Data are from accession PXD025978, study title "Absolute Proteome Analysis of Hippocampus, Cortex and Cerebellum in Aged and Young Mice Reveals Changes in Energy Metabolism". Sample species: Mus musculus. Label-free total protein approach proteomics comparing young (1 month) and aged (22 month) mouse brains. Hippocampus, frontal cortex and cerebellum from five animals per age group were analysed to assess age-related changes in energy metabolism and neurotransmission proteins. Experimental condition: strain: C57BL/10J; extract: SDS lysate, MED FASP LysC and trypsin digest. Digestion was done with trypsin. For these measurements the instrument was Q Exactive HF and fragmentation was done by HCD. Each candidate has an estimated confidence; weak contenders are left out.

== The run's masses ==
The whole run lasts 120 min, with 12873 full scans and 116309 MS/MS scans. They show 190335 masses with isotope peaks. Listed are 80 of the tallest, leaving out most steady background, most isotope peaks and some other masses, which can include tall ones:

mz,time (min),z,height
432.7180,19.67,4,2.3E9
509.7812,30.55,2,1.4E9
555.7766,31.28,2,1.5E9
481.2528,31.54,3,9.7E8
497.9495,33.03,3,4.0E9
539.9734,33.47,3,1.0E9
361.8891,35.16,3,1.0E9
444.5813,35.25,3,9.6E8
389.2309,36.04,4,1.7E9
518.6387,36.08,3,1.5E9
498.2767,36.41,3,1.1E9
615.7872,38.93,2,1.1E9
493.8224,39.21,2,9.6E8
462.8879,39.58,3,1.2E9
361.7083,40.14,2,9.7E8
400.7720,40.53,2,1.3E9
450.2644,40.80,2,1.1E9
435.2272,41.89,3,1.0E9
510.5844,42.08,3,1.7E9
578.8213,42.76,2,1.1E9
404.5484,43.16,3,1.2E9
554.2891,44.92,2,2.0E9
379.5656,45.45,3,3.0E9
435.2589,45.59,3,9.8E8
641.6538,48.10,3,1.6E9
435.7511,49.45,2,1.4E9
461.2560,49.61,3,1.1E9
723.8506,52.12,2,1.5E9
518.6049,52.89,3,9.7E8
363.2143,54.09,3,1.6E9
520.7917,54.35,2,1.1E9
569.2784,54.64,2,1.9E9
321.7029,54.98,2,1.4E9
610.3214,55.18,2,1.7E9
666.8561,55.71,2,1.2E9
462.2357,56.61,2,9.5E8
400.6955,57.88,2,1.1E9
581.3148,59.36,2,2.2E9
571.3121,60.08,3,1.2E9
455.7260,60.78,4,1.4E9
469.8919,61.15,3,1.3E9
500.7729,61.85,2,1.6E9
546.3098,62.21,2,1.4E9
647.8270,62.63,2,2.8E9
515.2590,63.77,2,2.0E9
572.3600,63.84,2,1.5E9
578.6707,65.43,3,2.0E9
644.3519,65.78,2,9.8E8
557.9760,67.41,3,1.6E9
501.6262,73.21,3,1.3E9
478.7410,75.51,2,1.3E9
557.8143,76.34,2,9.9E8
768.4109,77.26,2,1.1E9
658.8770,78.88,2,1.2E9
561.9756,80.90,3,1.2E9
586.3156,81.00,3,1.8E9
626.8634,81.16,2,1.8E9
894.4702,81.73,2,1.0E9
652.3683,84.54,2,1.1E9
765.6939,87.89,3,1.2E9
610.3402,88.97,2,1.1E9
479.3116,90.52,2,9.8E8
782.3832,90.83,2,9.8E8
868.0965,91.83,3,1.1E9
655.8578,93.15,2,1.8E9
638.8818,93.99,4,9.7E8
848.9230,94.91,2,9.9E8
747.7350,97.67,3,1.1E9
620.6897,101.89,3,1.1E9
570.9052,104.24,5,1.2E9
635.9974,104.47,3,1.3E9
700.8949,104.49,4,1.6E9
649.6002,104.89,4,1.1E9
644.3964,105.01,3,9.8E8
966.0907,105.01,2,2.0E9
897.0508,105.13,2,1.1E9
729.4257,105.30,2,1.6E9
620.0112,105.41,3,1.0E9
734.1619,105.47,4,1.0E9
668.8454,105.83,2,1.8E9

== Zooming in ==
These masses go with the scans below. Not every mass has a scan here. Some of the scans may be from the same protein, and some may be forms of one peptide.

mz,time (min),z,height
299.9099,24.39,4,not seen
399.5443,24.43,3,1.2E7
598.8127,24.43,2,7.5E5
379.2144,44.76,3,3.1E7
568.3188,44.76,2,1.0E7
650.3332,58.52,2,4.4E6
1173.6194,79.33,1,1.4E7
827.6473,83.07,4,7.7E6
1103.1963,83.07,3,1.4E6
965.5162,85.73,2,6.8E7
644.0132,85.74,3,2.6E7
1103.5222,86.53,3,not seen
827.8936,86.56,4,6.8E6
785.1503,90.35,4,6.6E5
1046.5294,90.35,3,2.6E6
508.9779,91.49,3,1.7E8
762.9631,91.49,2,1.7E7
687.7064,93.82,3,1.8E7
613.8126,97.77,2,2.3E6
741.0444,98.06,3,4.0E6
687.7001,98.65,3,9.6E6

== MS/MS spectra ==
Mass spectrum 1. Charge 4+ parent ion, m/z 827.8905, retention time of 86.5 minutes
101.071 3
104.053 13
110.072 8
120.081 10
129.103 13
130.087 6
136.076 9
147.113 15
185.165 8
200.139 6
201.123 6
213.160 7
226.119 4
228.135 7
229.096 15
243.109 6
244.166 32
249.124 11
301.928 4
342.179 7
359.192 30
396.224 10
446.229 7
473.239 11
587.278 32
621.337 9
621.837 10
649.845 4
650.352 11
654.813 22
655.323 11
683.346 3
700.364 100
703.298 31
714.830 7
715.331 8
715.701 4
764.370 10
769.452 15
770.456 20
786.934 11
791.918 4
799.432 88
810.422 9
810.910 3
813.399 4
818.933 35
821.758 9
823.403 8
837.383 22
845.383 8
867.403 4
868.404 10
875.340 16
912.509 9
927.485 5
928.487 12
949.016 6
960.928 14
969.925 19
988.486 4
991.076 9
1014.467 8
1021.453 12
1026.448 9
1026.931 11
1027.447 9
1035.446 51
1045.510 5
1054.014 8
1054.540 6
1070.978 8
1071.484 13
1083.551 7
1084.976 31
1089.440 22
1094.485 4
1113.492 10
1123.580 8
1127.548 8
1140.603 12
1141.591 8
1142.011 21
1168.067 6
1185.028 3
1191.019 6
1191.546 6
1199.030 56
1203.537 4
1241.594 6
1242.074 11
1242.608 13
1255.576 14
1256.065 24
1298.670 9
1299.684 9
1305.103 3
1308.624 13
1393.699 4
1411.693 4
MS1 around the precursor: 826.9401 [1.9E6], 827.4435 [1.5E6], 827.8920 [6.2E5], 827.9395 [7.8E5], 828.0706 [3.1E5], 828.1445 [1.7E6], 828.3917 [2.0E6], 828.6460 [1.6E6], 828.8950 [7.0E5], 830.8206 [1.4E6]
Sequence: WRMNN[Deamidated]GDVDLTNDRYSMVGGNLVINNPDK (highly likely); or WRMN[Deamidated]NGDVDLTNDRYSMVGGNLVINNPDK (less likely)
The doubt is over which residue is modified.
Assigned peaks, assuming the first:
- 147.113: y1 +K
- 359.192: y3 +PD
- 473.239: y4 +N
- 587.278: y5 +N
- 700.364: y6 +I
- 799.432: y7 +V
- 912.509: y8 +L
- 1140.603: y11 +GGN
- 810.910: y15++
- 1054.014: y19++
- 1168.067: y21++ +DL
- 703.298: b5
- 875.340: b7 +GD
- 1089.440: b9 +VD
- 969.925: b16++
- 1035.446: b17++ +M
- 1084.976: b18++ +V
- 1113.492: b19++ +G
- 1142.011: b20++ +G
- 1199.030: b21++ +N
- 1255.576: b22++ +L
- 837.383: b22+++
- 1305.103: b23++ +V
- 129.103: y1-H2O
- 130.087: y1-NH3
- 683.346: y6-NH3
- 1123.580: y11-NH3
- 1045.510: y19-NH3++
- 960.928: b16-H2O++
- 1026.448: b17-H2O++
- 1026.931: b17-NH3++
- 446.229: a3
- 823.403: precursor-H2O++++
- 185.165: internal-LV-CO
- 200.139: internal-NL-CO
- 213.160: internal-LV
- 228.135: internal-NL
- 229.096: internal-NN
- 342.179: internal-INN
- 104.053: immonium M
- 136.076: immonium Y

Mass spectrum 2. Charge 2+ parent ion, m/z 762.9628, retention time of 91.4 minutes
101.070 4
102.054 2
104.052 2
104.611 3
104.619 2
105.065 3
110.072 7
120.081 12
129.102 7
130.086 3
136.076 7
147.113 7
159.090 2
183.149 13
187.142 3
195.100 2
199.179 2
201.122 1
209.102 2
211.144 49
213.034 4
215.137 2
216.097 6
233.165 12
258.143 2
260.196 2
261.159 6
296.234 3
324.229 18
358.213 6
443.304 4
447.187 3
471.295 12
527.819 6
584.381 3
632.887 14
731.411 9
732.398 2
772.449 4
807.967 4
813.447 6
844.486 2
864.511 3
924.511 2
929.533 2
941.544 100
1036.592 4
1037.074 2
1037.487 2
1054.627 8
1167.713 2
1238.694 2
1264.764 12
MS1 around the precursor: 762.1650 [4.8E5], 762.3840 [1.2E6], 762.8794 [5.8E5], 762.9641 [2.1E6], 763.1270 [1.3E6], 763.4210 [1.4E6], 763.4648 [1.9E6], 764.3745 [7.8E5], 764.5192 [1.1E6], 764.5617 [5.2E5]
Sequence: FIPLIPIPERTTK (almost certain)
Assigned peaks:
- 147.113: y1 +K
- 731.411: y6
- 844.486: y7 +I
- 941.544: y8 +P
- 1054.627: y9 +I
- 527.819: y9++
- 1167.713: y10 +L
- 1264.764: y11 +P
- 632.887: y11++
- 261.159: b2 +FI
- 358.213: b3 +P
- 471.295: b4 +L
- 584.381: b5 +I
- 129.102: y1-H2O
- 130.086: y1-NH3
- 924.511: y8-NH3
- 233.165: a2
- 443.304: a4
- 183.149: internal-IP-CO
- 211.144: internal-IP
- 324.229: internal-IPL
- 102.054: immonium E
- 120.081: immonium F

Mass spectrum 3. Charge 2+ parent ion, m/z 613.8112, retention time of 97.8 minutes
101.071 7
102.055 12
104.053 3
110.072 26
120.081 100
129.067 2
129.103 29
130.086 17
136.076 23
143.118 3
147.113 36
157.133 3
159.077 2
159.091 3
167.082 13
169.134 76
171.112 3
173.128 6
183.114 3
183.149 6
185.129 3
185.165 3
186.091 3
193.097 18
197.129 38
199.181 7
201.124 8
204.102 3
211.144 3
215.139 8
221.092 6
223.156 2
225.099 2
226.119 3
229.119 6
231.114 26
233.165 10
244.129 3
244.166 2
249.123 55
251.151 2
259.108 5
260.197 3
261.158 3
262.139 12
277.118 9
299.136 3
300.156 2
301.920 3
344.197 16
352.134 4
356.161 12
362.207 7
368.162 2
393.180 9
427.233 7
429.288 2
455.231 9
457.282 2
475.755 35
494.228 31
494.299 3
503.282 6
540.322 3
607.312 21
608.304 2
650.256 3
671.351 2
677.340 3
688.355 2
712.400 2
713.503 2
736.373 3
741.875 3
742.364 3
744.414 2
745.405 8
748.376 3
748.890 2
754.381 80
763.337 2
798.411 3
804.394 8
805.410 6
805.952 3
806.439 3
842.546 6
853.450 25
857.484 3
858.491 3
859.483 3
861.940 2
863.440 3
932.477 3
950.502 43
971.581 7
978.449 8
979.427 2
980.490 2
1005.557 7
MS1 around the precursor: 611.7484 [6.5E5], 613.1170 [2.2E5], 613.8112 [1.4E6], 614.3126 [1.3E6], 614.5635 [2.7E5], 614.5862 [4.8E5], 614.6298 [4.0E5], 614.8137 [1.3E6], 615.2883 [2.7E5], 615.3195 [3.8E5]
Sequence: EFPVFITMDK (almost certain)
Assigned peaks:
- 147.113: y1 +K
- 262.139: y2 +D
- 393.180: y3 +M
- 494.228: y4 +T
- 607.312: y5 +I
- 754.381: y6 +F
- 853.450: y7 +V
- 950.502: y8 +P
- 475.755: y8++
- 277.118: b2 +EF
- 129.103: y1-H2O
- 130.086: y1-NH3
- 244.129: y2-H2O
- 736.373: y6-H2O
- 259.108: b2-H2O
- 356.161: b3-H2O
- 455.231: b4-H2O
- 102.055: a1
- 249.123: a2
- 169.134: internal-PV-CO
- 197.129: internal-PV
- 215.139: internal-IT
- 233.165: internal-FI-CO
- 261.158: internal-FI
- 344.197: internal-FPV
- 362.207: internal-FIT
- 457.282: internal-PVFI
- 104.053: immonium M
- 120.081: immonium F

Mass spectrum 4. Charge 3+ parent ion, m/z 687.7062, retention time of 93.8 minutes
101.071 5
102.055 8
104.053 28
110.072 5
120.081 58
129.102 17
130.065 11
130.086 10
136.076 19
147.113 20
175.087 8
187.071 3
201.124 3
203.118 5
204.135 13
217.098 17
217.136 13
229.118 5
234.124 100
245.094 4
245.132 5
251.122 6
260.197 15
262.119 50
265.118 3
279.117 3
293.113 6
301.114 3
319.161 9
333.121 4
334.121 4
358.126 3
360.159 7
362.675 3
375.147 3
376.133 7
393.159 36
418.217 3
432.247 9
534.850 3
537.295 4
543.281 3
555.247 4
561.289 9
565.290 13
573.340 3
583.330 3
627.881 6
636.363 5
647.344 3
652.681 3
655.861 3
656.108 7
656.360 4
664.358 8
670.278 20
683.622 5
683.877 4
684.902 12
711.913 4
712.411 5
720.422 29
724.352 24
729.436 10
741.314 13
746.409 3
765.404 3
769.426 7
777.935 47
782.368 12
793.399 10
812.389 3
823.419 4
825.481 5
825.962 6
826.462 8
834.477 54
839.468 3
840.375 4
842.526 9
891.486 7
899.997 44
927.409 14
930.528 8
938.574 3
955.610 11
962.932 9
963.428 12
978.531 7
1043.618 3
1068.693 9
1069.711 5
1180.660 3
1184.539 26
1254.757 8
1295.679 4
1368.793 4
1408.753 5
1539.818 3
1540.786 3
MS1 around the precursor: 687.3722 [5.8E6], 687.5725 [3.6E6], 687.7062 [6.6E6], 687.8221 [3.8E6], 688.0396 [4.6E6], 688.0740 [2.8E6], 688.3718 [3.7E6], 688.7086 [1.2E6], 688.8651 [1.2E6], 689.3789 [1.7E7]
Sequence: NFMLDANGELLIRNAQLK at M+1 (almost certain)
Assigned peaks:
- 147.113: y1 +K
- 260.197: y2 +L
- 573.340: y5 +NAQ
- 729.436: y6 +R
- 842.526: y7 +I
- 955.610: y8 +L
- 1068.693: y9 +L
- 534.850: y9++
- 1254.757: y11 +GE
- 627.881: y11++
- 1368.793: y12 +N
- 684.902: y12++
- 720.422: y13++ +A
- 777.935: y14++ +D
- 834.477: y15++ +L
- 899.997: y16++ +M
- 262.119: b2 +NF
- 393.159: b3 +M
- 129.102: y1-H2O
- 130.086: y1-NH3
- 712.411: y6-NH3
- 938.574: y8-NH3
- 711.913: y13-NH3++
- 769.426: y14-NH3++
- 825.962: y15-NH3++
- 891.486: y16-NH3++
- 245.094: b2-NH3
- 375.147: b3-H2O
- 376.133: b3-NH3
- 234.124: a2
- 187.071: internal-DA
- 201.124: internal-LD-CO
- 217.136: internal-ML-CO
- 229.118: internal-LD
- 245.132: internal-ML
- 251.122: internal-FM-CO
- 279.117: internal-FM
- 301.114: internal-DAN
- 360.159: internal-MLD
- 101.071: immonium Q
- 102.055: immonium E
- 104.053: immonium M
- 120.081: immonium F
- 826.462: y15-NH3++ iso1

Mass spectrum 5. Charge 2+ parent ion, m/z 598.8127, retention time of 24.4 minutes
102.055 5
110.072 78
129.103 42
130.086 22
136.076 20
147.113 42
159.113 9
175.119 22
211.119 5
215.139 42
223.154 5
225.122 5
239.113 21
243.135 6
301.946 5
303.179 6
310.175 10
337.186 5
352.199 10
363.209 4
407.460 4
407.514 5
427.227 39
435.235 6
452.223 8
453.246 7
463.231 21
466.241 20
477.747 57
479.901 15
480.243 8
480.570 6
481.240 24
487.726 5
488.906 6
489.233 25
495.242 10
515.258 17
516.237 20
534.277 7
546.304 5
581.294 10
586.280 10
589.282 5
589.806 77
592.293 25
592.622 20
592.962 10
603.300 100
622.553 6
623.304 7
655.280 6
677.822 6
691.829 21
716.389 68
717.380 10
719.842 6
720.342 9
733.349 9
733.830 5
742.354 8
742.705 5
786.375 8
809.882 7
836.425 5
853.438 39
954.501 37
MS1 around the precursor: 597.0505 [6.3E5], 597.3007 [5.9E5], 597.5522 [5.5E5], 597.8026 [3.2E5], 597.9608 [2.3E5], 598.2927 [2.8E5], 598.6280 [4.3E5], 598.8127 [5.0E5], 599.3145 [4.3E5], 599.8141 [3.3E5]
Sequence: EITHIHYQR (almost certain)
Assigned peaks:
- 175.119: y1 +R
- 303.179: y2 +Q
- 466.241: y3 +Y
- 603.300: y4 +H
- 716.389: y5 +I
- 853.438: y6 +H
- 427.227: y6++
- 954.501: y7 +T
- 477.747: y7++
- 243.135: b2 +EI
- 481.240: b4 +TH
- 586.280: y4-NH3
- 836.425: y6-NH3
- 225.122: b2-H2O
- 463.231: b4-H2O
- 102.055: a1
- 215.139: a2
- 453.246: a4
- 589.806: precursor-H2O++
- 211.119: internal-TH-CO
- 239.113: internal-TH
- 352.199: internal-ITH
- 110.072: immonium H
- 136.076: immonium Y

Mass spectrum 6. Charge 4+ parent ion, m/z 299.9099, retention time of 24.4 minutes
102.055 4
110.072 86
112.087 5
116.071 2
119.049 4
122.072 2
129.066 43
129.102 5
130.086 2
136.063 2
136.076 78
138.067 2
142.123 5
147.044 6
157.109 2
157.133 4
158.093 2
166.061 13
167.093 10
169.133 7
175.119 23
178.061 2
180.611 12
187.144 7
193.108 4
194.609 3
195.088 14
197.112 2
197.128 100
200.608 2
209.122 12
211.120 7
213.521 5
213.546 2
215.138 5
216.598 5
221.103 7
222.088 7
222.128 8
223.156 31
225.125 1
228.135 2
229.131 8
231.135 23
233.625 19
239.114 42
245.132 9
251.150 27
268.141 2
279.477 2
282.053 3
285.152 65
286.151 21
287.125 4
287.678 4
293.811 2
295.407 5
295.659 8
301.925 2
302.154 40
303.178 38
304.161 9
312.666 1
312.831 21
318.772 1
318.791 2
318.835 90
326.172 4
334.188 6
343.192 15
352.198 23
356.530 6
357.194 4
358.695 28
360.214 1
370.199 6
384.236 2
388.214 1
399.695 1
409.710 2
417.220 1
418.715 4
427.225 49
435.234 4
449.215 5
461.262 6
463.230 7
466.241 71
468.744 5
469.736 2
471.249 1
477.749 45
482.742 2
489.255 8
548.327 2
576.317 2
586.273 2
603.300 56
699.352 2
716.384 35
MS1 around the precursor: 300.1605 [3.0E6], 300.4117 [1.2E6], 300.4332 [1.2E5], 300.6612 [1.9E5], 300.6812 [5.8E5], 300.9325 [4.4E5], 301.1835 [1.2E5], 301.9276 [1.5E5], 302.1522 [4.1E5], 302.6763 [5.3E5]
The same neutral mass as scan 5, in a different charge state and at about the same time. The peaks in common include that scan's y1, y2, y3, y4, y5, y6++ and y7++.
Sequence: EITHIHYQR (almost certain)
Assigned peaks:
- 175.119: y1 +R
- 303.178: y2 +Q
- 466.241: y3 +Y
- 233.625: y3++
- 603.300: y4 +H
- 302.154: y4++
- 716.384: y5 +I
- 358.695: y5++
- 427.225: y6++ +H
- 285.152: y6+++
- 477.749: y7++ +T
- 318.835: y7+++
- 356.530: y8+++ +I
- 157.109: y1-H2O
- 158.093: y1-NH3
- 286.151: y2-NH3
- 449.215: y3-NH3
- 586.273: y4-NH3
- 699.352: y5-NH3
- 418.715: y6-NH3++
- 468.744: y7-H2O++
- 225.125: b2-H2O
- 326.172: b3-H2O
- 463.230: b4-H2O
- 576.317: b5-H2O
- 357.194: b6-H2O++
- 102.055: a1
- 215.138: a2
- 295.407: precursor-H2O++++
- 211.120: internal-TH-CO
- 221.103: internal-TH-H2O
- 223.156: internal-HI-CO
- 239.114: internal-TH
- 251.150: internal-HI
- 334.188: internal-ITH-H2O
- 352.198: internal-ITH
- 489.255: internal-THIH
- 110.072: immonium H
- 112.087: immonium R-NH3
- 136.076: immonium Y

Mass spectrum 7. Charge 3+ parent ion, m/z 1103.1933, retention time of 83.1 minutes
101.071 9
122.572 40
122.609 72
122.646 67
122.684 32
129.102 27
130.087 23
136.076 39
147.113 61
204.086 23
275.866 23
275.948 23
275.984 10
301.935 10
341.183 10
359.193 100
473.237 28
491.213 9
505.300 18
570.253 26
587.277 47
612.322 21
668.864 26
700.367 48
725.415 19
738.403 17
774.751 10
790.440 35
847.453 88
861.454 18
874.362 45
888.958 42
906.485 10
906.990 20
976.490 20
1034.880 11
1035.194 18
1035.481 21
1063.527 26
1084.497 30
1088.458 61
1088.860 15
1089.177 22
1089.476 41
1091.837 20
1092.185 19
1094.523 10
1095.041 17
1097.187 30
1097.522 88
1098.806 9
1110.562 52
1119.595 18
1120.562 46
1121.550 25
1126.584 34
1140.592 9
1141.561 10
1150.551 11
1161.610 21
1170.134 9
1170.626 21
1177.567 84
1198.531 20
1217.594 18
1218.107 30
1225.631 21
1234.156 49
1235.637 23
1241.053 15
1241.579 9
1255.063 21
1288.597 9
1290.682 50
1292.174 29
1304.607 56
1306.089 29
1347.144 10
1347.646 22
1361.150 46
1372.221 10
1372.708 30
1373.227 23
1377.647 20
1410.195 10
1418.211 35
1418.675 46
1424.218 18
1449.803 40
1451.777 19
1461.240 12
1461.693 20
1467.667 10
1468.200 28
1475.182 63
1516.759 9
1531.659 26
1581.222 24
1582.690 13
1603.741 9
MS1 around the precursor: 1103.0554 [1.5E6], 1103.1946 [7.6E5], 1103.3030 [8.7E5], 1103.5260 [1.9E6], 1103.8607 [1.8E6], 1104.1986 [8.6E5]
Compared with scan 1, the neutral mass is about 0.97 Da lighter. The peaks in common include that scan's y1, y3, y4, y5, y6 and y11. Shifted by that mass, divided by the ion's charge: that scan's b7 to 874.362, b9 to 1088.458, b18++ to 1084.497, b21++ to 1198.531, b22++ to 1255.063.
Sequence: WRMNNGDVDLTNDRYSMVGGNLVINNPDK (highly likely)
Assigned peaks:
- 147.113: y1 +K
- 359.193: y3 +PD
- 473.237: y4 +N
- 587.277: y5 +N
- 700.367: y6 +I
- 1140.592: y11
- 888.958: y16++
- 1110.562: y20++
- 1217.594: y22++ +VD
- 874.362: b7
- 1088.458: b9 +VD
- 1531.659: b13
- 1084.497: b18++
- 1198.531: b21++ +GGN
- 1255.063: b22++ +L
- 1304.607: b23++ +V
- 1361.150: b24++ +I
- 1475.182: b26++ +NN
- 1581.222: b28++ +PD
- 129.102: y1-H2O
- 130.087: y1-NH3
- 341.183: y3-H2O
- 570.253: b4-H2O
- 1097.187: precursor-H2O+++
- 1097.522: precursor-NH3+++
- 136.076: immonium Y

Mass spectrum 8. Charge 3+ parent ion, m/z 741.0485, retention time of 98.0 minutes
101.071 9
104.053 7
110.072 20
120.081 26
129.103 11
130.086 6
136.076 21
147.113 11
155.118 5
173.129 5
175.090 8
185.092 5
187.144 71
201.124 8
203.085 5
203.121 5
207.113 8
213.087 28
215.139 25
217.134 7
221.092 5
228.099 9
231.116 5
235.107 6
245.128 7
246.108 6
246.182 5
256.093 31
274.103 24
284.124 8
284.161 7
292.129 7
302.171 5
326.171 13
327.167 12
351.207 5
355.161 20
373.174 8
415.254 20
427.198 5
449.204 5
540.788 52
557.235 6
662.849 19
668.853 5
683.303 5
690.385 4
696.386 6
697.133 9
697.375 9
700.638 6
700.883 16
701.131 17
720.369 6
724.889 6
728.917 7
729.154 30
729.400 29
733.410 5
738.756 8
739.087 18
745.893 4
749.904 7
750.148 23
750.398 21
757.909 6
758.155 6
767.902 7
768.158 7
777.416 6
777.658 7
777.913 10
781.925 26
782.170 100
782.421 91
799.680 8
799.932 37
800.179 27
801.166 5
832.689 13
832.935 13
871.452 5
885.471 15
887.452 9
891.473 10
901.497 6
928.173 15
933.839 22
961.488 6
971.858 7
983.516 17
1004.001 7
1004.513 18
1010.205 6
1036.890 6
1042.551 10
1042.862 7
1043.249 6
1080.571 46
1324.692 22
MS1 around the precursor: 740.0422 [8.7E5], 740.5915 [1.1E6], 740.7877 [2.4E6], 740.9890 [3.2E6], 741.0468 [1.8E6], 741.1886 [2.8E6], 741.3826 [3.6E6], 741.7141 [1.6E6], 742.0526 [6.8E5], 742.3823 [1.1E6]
Sequence: TLSFGYLDPFPPEERPEVK (highly likely)
Assigned peaks:
- 147.113: y1 +K
- 246.182: y2 +V
- 983.516: y8
- 1080.571: y9 +P
- 540.788: y9++
- 1324.692: y11 +PF
- 662.849: y11++
- 720.369: y12++ +D
- 1004.001: y17++
- 215.139: b2 +TL
- 302.171: b3 +S
- 129.103: y1-H2O
- 130.086: y1-NH3
- 767.902: y13-H2O++
- 284.161: b3-H2O
- 187.144: a2
- 292.129: internal-SFG
- 326.171: internal-LDP
- 449.204: internal-GYLD
- 120.081: immonium F
- 136.076: immonium Y

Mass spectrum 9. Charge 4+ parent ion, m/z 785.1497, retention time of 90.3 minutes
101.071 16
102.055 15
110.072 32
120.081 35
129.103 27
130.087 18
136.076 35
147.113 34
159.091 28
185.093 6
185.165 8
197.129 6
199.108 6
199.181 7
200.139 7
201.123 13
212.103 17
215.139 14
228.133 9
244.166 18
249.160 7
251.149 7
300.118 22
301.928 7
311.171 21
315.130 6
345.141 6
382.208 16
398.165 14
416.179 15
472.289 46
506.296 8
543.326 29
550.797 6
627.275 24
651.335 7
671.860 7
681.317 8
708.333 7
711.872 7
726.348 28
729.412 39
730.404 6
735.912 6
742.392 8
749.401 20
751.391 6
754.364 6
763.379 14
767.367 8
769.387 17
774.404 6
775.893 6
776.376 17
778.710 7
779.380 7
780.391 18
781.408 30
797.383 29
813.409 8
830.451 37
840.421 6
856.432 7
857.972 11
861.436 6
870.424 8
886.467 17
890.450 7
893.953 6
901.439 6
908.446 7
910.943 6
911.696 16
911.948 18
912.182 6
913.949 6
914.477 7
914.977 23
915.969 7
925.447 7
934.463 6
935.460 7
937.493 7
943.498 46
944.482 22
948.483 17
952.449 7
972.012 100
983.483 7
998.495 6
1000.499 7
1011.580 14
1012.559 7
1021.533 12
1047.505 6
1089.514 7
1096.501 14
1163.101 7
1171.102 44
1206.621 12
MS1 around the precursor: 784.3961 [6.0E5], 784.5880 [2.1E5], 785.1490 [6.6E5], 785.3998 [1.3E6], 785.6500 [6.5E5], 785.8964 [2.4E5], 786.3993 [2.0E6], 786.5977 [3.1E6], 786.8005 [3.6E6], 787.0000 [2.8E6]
Sequence: TDGAAPNVAPSDVGGGGGTNRELTITWAPLSR (almost certain)
Assigned peaks:
- 472.289: y4
- 543.326: y5 +A
- 729.412: y6 +W
- 830.451: y7 +T
- 857.972: y15++
- 886.467: y16++ +G
- 914.977: y17++ +G
- 943.498: y18++ +G
- 972.012: y19++ +G
- 1021.533: y20++ +V
- 1171.102: y23++ +PSD
- 1206.621: y24++ +A
- 345.141: b4
- 416.179: b5 +A
- 627.275: b7 +PN
- 726.348: b8 +V
- 797.383: b9 +A
- 1096.501: b12 +PSD
- 1047.505: b23++
- 228.133: y4-NH3++
- 398.165: b5-H2O
- 708.333: b8-H2O
- 779.380: b9-H2O
- 1089.514: b24-NH3++
- 769.387: a9
- 185.093: internal-PS
- 197.129: internal-LT-H2O
- 201.123: internal-LS
- 212.103: internal-PN
- 215.139: internal-LT
- 300.118: internal-PSD
- 311.171: internal-PNV
- 315.130: internal-DGAA
- 382.208: internal-APNV
- 102.055: immonium E
- 159.091: immonium W

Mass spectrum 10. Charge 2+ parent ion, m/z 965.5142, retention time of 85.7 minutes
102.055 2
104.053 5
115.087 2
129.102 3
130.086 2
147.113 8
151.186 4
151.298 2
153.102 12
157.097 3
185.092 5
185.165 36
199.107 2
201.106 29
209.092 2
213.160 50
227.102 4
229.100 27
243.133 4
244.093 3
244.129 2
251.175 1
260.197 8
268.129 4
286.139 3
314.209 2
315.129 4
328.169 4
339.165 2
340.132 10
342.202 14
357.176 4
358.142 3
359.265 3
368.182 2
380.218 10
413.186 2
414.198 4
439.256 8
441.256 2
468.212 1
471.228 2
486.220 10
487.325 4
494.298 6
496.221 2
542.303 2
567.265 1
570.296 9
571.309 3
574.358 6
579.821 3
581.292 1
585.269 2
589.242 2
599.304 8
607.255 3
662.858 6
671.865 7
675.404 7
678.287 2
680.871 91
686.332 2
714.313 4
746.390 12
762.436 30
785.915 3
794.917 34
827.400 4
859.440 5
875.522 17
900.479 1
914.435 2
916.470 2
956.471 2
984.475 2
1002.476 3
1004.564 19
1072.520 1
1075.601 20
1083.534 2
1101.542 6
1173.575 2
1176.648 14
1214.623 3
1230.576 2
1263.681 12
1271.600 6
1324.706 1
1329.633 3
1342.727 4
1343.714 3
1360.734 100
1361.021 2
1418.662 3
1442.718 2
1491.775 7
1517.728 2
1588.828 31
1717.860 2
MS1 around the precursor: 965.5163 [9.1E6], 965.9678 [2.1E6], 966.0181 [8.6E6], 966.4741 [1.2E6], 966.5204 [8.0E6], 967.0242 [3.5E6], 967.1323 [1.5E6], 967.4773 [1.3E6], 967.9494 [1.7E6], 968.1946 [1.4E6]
Sequence: VLEPMPSTAEISTSGAVLK (almost certain)
Assigned peaks:
- 147.113: y1 +K
- 260.197: y2 +L
- 359.265: y3 +V
- 487.325: y5 +GA
- 574.358: y6 +S
- 675.404: y7 +T
- 762.436: y8 +S
- 875.522: y9 +I
- 1004.564: y10 +E
- 1075.601: y11 +A
- 1176.648: y12 +T
- 1263.681: y13 +S
- 1360.734: y14 +P
- 680.871: y14++
- 1491.775: y15 +M
- 746.390: y15++
- 1588.828: y16 +P
- 794.917: y16++
- 1717.860: y17 +E
- 859.440: y17++
- 213.160: b2 +VL
- 342.202: b3 +E
- 439.256: b4 +P
- 570.296: b5 +M
- 129.102: y1-H2O
- 130.086: y1-NH3
- 579.821: y12-H2O++
- 1342.727: y14-H2O
- 1343.714: y14-NH3
- 671.865: y14-H2O++
- 785.915: y16-H2O++
- 185.165: a2
- 314.209: a3
- 542.303: a5
- 157.097: internal-PS-CO
- 185.092: internal-PS
- 199.107: internal-EP-CO
- 201.106: internal-PM-CO
- 209.092: internal-EP-H2O
- 227.102: internal-EP
- 229.100: internal-PM
- 243.133: internal-LE
- 268.129: internal-PST-H2O
- 286.139: internal-PST
- 340.132: internal-EPM-H2O
- 357.176: internal-PSTA
- 358.142: internal-EPM
- 413.186: internal-PMPS
- 471.228: internal-LEPM
- 486.220: internal-PSTAE
- 585.269: internal-PMPSTA
- 599.304: internal-PSTAEI
- 102.055: immonium E
- 104.053: immonium M

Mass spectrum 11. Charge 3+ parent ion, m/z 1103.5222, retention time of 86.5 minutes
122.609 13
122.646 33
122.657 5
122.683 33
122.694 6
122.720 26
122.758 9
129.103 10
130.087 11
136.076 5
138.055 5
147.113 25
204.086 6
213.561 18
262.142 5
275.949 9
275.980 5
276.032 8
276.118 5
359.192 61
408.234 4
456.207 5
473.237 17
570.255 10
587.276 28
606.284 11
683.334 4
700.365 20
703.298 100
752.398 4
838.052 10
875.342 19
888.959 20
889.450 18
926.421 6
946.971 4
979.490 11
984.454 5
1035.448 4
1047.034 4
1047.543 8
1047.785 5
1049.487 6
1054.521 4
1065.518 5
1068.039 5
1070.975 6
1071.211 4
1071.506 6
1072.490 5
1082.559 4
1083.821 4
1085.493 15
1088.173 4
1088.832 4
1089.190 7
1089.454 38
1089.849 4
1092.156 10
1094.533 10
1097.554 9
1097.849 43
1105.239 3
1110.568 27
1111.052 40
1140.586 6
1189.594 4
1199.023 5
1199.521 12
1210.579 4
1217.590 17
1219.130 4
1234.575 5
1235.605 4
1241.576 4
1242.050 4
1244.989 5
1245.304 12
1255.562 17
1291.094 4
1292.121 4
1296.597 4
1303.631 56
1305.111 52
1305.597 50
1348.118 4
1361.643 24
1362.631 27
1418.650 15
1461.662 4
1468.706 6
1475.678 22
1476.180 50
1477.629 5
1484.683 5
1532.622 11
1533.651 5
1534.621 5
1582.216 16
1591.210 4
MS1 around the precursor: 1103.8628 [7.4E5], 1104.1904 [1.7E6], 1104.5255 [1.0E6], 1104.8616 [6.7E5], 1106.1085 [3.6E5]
The same neutral mass as scan 1, in a different charge state and at about the same time. Recurring here: that scan's b22++, b23++, y1, y3, y4, y5, y6 and y11.
Sequence: WRMNN[Deamidated]GDVDLTNDRYSMVGGNLVINNPDK (highly likely); or WRMN[Deamidated]NGDVDLTNDRYSMVGGNLVINNPDK (less likely)
The doubt is over which residue is modified.
Assigned peaks, assuming the first:
- 147.113: y1 +K
- 262.142: y2 +D
- 359.192: y3 +P
- 473.237: y4 +N
- 587.276: y5 +N
- 700.365: y6 +I
- 1140.586: y11
- 888.959: y16++
- 1110.568: y20++
- 1217.590: y22++ +VD
- 1303.631: y24++ +GD
- 703.298: b5
- 875.342: b7 +GD
- 1089.454: b9 +VD
- 1532.622: b13
- 926.421: b15++ +RY
- 1035.448: b17++ +SM
- 1199.023: b21++
- 1255.562: b22++ +L
- 1305.111: b23++ +V
- 1361.643: b24++ +I
- 1418.650: b25++ +N
- 1475.678: b26++ +N
- 129.103: y1-H2O
- 130.087: y1-NH3
- 456.207: y4-NH3
- 683.334: y6-NH3
- 570.255: b4-H2O
- 1296.597: b23-NH3++
- 1097.849: precursor-NH3+++
- 136.076: immonium Y
- 1199.521: b21++ iso1
- 1476.180: b26++ iso1

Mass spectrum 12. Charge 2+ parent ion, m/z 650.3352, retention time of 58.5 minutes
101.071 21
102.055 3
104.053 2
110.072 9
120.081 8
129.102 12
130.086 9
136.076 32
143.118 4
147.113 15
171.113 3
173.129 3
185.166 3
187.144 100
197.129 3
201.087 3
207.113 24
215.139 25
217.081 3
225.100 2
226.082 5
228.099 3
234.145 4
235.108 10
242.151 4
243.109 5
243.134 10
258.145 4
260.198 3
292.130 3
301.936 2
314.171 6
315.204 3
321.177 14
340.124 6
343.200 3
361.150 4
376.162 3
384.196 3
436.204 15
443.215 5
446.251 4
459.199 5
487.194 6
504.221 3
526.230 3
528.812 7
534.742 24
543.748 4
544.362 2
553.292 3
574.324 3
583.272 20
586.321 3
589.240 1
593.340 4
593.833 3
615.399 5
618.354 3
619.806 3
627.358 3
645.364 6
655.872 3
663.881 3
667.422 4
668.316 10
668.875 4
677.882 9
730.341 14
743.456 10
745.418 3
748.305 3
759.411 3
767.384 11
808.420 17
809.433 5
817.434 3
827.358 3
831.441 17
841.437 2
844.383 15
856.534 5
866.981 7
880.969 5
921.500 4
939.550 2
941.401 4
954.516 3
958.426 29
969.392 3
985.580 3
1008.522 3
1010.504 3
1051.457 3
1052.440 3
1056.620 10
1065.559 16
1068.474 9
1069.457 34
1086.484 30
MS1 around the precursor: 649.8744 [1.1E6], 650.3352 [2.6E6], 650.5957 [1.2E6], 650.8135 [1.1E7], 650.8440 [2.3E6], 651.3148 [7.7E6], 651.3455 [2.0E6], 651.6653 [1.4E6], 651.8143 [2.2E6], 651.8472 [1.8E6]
Sequence: AYGSIYANAELK (almost certain)
Assigned peaks:
- 147.113: y1 +K
- 260.198: y2 +L
- 574.324: y5 +NAE
- 645.364: y6 +A
- 808.420: y7 +Y
- 921.500: y8 +I
- 1008.522: y9 +S
- 1065.559: y10 +G
- 235.108: b2 +AY
- 292.130: b3 +G
- 129.102: y1-H2O
- 130.086: y1-NH3
- 627.358: y6-H2O
- 314.171: y6-H2O++
- 361.150: b4-H2O
- 207.113: a2
- 102.055: immonium E
- 136.076: immonium Y

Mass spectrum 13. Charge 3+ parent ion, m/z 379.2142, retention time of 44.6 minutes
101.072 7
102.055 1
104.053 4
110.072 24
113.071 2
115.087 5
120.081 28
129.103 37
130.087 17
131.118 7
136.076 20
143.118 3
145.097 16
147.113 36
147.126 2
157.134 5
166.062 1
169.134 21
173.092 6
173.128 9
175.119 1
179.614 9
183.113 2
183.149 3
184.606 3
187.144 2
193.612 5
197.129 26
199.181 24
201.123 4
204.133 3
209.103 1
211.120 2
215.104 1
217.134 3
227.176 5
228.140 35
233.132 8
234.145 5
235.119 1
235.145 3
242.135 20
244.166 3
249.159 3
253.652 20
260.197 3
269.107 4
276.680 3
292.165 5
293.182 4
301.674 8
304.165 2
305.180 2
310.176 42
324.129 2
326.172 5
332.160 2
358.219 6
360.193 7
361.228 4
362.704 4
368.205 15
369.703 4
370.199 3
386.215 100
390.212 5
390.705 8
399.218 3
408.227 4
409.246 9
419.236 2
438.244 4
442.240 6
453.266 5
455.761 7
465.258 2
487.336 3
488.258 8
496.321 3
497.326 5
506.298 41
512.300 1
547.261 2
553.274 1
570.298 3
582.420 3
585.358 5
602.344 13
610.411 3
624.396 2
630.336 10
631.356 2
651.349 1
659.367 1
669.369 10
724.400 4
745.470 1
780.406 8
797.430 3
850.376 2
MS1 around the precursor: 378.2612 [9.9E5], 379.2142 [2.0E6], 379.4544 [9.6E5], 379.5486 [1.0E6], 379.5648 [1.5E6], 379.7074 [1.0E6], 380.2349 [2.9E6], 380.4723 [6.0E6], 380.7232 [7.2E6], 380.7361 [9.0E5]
Sequence: ARASPFPVYK (almost certain)
Assigned peaks:
- 147.113: y1 +K
- 310.176: y2 +Y
- 409.246: y3 +V
- 506.298: y4 +P
- 253.652: y4++
- 386.215: b4
- 193.612: b4++
- 242.135: b5++ +P
- 630.336: b6 +F
- 129.103: y1-H2O
- 130.087: y1-NH3
- 292.165: y2-H2O
- 211.120: b2-NH3
- 368.205: b4-H2O
- 184.606: b4-H2O++
- 465.258: b5-H2O
- 233.132: b5-H2O++
- 358.219: a4
- 602.344: a6
- 169.134: internal-PV-CO
- 197.129: internal-PV
- 332.160: internal-SPF
- 360.193: internal-PVY
- 120.081: immonium F
- 136.076: immonium Y

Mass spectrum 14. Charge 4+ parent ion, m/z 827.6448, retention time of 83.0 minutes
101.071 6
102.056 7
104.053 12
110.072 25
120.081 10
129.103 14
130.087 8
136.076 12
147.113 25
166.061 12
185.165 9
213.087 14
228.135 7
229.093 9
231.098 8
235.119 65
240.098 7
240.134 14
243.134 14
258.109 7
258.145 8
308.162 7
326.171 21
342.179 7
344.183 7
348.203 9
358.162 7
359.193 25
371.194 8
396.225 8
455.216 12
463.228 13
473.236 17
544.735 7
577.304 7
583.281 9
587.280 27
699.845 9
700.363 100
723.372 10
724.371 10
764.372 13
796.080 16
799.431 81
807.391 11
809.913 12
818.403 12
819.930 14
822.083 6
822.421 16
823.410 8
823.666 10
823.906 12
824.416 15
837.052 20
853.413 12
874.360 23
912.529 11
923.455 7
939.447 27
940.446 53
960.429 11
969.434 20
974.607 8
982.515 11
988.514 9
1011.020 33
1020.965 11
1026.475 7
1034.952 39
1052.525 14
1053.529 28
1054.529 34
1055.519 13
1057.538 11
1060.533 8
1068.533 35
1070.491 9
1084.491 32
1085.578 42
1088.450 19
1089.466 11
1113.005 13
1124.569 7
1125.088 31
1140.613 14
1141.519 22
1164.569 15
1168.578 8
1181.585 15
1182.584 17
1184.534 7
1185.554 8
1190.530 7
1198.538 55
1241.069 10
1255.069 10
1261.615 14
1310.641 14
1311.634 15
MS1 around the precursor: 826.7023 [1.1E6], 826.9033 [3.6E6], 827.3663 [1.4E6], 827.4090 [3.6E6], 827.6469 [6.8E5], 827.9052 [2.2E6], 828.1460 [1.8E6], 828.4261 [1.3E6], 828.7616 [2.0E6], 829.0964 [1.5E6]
Same neutral mass as scan 7, at another charge and at about the same time. The peaks in common include that scan's b21++, b22++, y1, y3, y4, y5, y6 and y11.
Sequence: WRMNNGDVDLTNDRYSMVGGNLVINNPDK (almost certain)
Assigned peaks:
- 147.113: y1 +K
- 359.193: y3 +PD
- 473.236: y4 +N
- 587.280: y5 +N
- 700.363: y6 +I
- 799.431: y7 +V
- 912.529: y8 +L
- 1140.613: y11 +GGN
- 874.360: b7
- 1088.450: b9 +VD
- 544.735: b9++
- 969.434: b16++
- 1034.952: b17++ +M
- 1084.491: b18++ +V
- 1113.005: b19++ +G
- 1141.519: b20++ +G
- 1198.538: b21++ +N
- 1255.069: b22++ +L
- 837.052: b22+++
- 129.103: y1-H2O
- 130.087: y1-NH3
- 1184.534: b10-NH3
- 960.429: b16-H2O++
- 229.093: internal-GGN
- 342.179: internal-INN
- 104.053: immonium M
- 136.076: immonium Y
Looks chimeric with: ETLEQLSEFNDSLK/2 at m/z 826.90, with b2 231.098, b3 344.183, y6 723.372, y8 939.447, y9 1052.525

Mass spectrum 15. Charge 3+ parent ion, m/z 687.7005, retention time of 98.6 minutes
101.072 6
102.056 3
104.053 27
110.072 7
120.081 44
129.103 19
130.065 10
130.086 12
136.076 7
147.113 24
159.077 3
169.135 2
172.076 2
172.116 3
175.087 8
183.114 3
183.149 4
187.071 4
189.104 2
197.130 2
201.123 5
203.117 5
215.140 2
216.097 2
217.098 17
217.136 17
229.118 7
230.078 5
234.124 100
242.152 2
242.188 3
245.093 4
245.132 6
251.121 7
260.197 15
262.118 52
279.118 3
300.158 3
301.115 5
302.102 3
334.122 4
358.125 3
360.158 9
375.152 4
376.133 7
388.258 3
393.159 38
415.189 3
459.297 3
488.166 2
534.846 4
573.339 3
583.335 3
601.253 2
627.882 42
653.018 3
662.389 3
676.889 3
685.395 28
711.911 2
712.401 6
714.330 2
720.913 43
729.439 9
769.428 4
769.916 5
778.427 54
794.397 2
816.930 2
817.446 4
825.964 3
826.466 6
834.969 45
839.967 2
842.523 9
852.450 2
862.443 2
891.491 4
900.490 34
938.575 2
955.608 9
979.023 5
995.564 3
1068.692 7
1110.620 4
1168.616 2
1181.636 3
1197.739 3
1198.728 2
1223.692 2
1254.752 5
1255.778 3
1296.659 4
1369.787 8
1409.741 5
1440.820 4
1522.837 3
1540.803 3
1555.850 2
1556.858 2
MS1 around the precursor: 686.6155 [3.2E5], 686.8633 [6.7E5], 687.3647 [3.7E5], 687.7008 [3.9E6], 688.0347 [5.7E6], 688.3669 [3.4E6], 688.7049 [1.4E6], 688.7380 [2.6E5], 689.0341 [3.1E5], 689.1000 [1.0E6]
Sequence: NFMLDAN[Deamidated]GELLIRNAQLK (almost certain)
Assigned peaks:
- 147.113: y1 +K
- 260.197: y2 +L
- 388.258: y3 +Q
- 459.297: y4 +A
- 573.339: y5 +N
- 729.439: y6 +R
- 842.523: y7 +I
- 955.608: y8 +L
- 1068.692: y9 +L
- 534.846: y9++
- 1197.739: y10 +E
- 1254.752: y11 +G
- 627.882: y11++
- 1369.787: y12 +N[Deamidated]
- 685.395: y12++
- 1440.820: y13 +A
- 720.913: y13++
- 1555.850: y14 +D
- 778.427: y14++
- 834.969: y15++ +L
- 900.490: y16++ +M
- 262.118: b2 +NF
- 393.159: b3 +M
- 129.103: y1-H2O
- 130.086: y1-NH3
- 242.188: y2-H2O
- 938.575: y8-NH3
- 711.911: y13-H2O++
- 769.428: y14-H2O++
- 769.916: y14-NH3++
- 825.964: y15-H2O++
- 891.491: y16-H2O++
- 245.093: b2-NH3
- 375.152: b3-H2O
- 376.133: b3-NH3
- 234.124: a2
- 159.077: internal-DA-CO
- 187.071: internal-DA
- 201.123: internal-LD-CO
- 217.136: internal-ML-CO
- 229.118: internal-LD
- 242.152: internal-QL
- 245.132: internal-ML
- 251.121: internal-FM-CO
- 279.118: internal-FM
- 300.158: internal-LDA
- 302.102: internal-DAN[Deamidated]
- 360.158: internal-MLD
- 101.072: immonium Q
- 102.056: immonium E
- 104.053: immonium M
- 120.081: immonium F
- 826.466: y15-H2O++ iso1
- 1556.858: y14 iso1

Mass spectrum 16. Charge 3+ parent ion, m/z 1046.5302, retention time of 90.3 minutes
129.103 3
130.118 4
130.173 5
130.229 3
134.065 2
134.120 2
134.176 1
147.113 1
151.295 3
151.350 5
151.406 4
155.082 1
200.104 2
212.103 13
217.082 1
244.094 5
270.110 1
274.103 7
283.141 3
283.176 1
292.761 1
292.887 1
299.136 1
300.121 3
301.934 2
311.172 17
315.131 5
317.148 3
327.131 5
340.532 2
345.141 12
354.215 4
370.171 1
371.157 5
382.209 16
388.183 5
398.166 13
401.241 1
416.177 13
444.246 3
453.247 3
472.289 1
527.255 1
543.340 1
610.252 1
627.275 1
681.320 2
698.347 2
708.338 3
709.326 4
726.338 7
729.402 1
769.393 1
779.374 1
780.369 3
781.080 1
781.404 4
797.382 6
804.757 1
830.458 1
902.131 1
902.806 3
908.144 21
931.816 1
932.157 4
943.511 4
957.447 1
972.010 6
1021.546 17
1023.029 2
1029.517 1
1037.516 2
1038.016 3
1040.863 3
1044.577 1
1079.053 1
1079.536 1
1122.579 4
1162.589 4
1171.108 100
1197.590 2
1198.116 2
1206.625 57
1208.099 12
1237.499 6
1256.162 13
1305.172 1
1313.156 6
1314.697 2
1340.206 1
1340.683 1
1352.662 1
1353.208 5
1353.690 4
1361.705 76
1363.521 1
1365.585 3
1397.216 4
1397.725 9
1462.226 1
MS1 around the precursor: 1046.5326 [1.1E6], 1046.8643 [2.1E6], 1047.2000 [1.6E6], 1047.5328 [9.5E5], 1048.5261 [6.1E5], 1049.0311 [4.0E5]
The same neutral mass as scan 9, at another charge and at about the same time. Shared peaks include that scan's y4, y6, y7, y18++, y19++, y20++, y23++ and y24++.
Sequence: TDGAAPNVAPSDVGGGGGTNRELTITWAPLSR (almost certain)
Assigned peaks:
- 472.289: y4
- 729.402: y6 +WA
- 830.458: y7 +T
- 1044.577: y9 +TI
- 943.511: y18++
- 972.010: y19++ +G
- 1021.546: y20++ +V
- 1079.053: y21++ +D
- 1122.579: y22++ +S
- 1171.108: y23++ +P
- 1206.625: y24++ +A
- 1256.162: y25++ +V
- 1313.156: y26++ +N
- 1361.705: y27++ +P
- 1397.216: y28++ +A
- 217.082: b2 +TD
- 274.103: b3 +G
- 345.141: b4 +A
- 416.177: b5 +A
- 627.275: b7 +PN
- 726.338: b8 +V
- 797.382: b9 +A
- 1162.589: y23-NH3++
- 1197.590: y24-H2O++
- 1198.116: y24-NH3++
- 1353.208: y27-NH3++
- 327.131: b4-H2O
- 398.166: b5-H2O
- 610.252: b7-NH3
- 708.338: b8-H2O
- 709.326: b8-NH3
- 779.374: b9-H2O
- 317.148: a4
- 388.183: a5
- 698.347: a8
- 1040.863: precursor-NH3+++
- 200.104: internal-GAA
- 212.103: internal-PN
- 244.094: internal-DGA
- 283.141: internal-APN
- 300.121: internal-PSD
- 311.172: internal-PNV
- 315.131: internal-DGAA
- 371.157: internal-APSD
- 382.209: internal-APNV
- 1397.725: y28++ iso1

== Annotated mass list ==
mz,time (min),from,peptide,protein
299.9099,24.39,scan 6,EITHIHYQR,Cntn1
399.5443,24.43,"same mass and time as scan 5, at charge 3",EITHIHYQR,Cntn1
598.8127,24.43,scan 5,EITHIHYQR,Cntn1
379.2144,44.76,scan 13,ARASPFPVYK,Cntn1
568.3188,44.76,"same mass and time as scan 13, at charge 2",ARASPFPVYK,Cntn1
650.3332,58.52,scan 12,AYGSIYANAELK,Cntn1
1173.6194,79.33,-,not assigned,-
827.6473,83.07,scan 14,WRMNNGDVDLTNDRYSMVGGNLVINNPDK,Cntn1
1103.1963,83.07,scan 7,WRMNNGDVDLTNDRYSMVGGNLVINNPDK,Cntn1
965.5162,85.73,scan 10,VLEPMPSTAEISTSGAVLK,Cntn1
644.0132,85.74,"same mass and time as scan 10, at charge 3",VLEPMPSTAEISTSGAVLK,Cntn1
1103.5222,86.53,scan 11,WRMNN[Deamidated]GDVDLTNDRYSMVGGNLVINNPDK (site uncertain),Cntn1
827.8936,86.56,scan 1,WRMNN[Deamidated]GDVDLTNDRYSMVGGNLVINNPDK (site uncertain),Cntn1
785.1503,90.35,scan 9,TDGAAPNVAPSDVGGGGGTNRELTITWAPLSR,Cntn1
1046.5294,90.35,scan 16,TDGAAPNVAPSDVGGGGGTNRELTITWAPLSR,Cntn1
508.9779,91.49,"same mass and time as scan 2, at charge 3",FIPLIPIPERTTK,Cntn1
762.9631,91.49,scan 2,FIPLIPIPERTTK,Cntn1
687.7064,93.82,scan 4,NFMLDANGELLIRNAQLK at M+1,Cntn1
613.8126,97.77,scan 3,EFPVFITMDK,Cntn1
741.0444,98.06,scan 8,TLSFGYLDPFPPEERPEVK,Cntn1
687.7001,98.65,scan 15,NFMLDAN[Deamidated]GELLIRNAQLK,Cntn1

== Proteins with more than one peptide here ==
- Scans 1, 2, 3, 4, 5, 6, 7, 8, 9, 10, 11, 12, 13, 14, 15 and 16: 10 peptides of Contactin-1 (Cntn1, P12960). These scans cover residues 67-105, 129-147, 176-185, 226-238, 278-296, 396-407, 552-578 and 703-734 of its 1020 residues.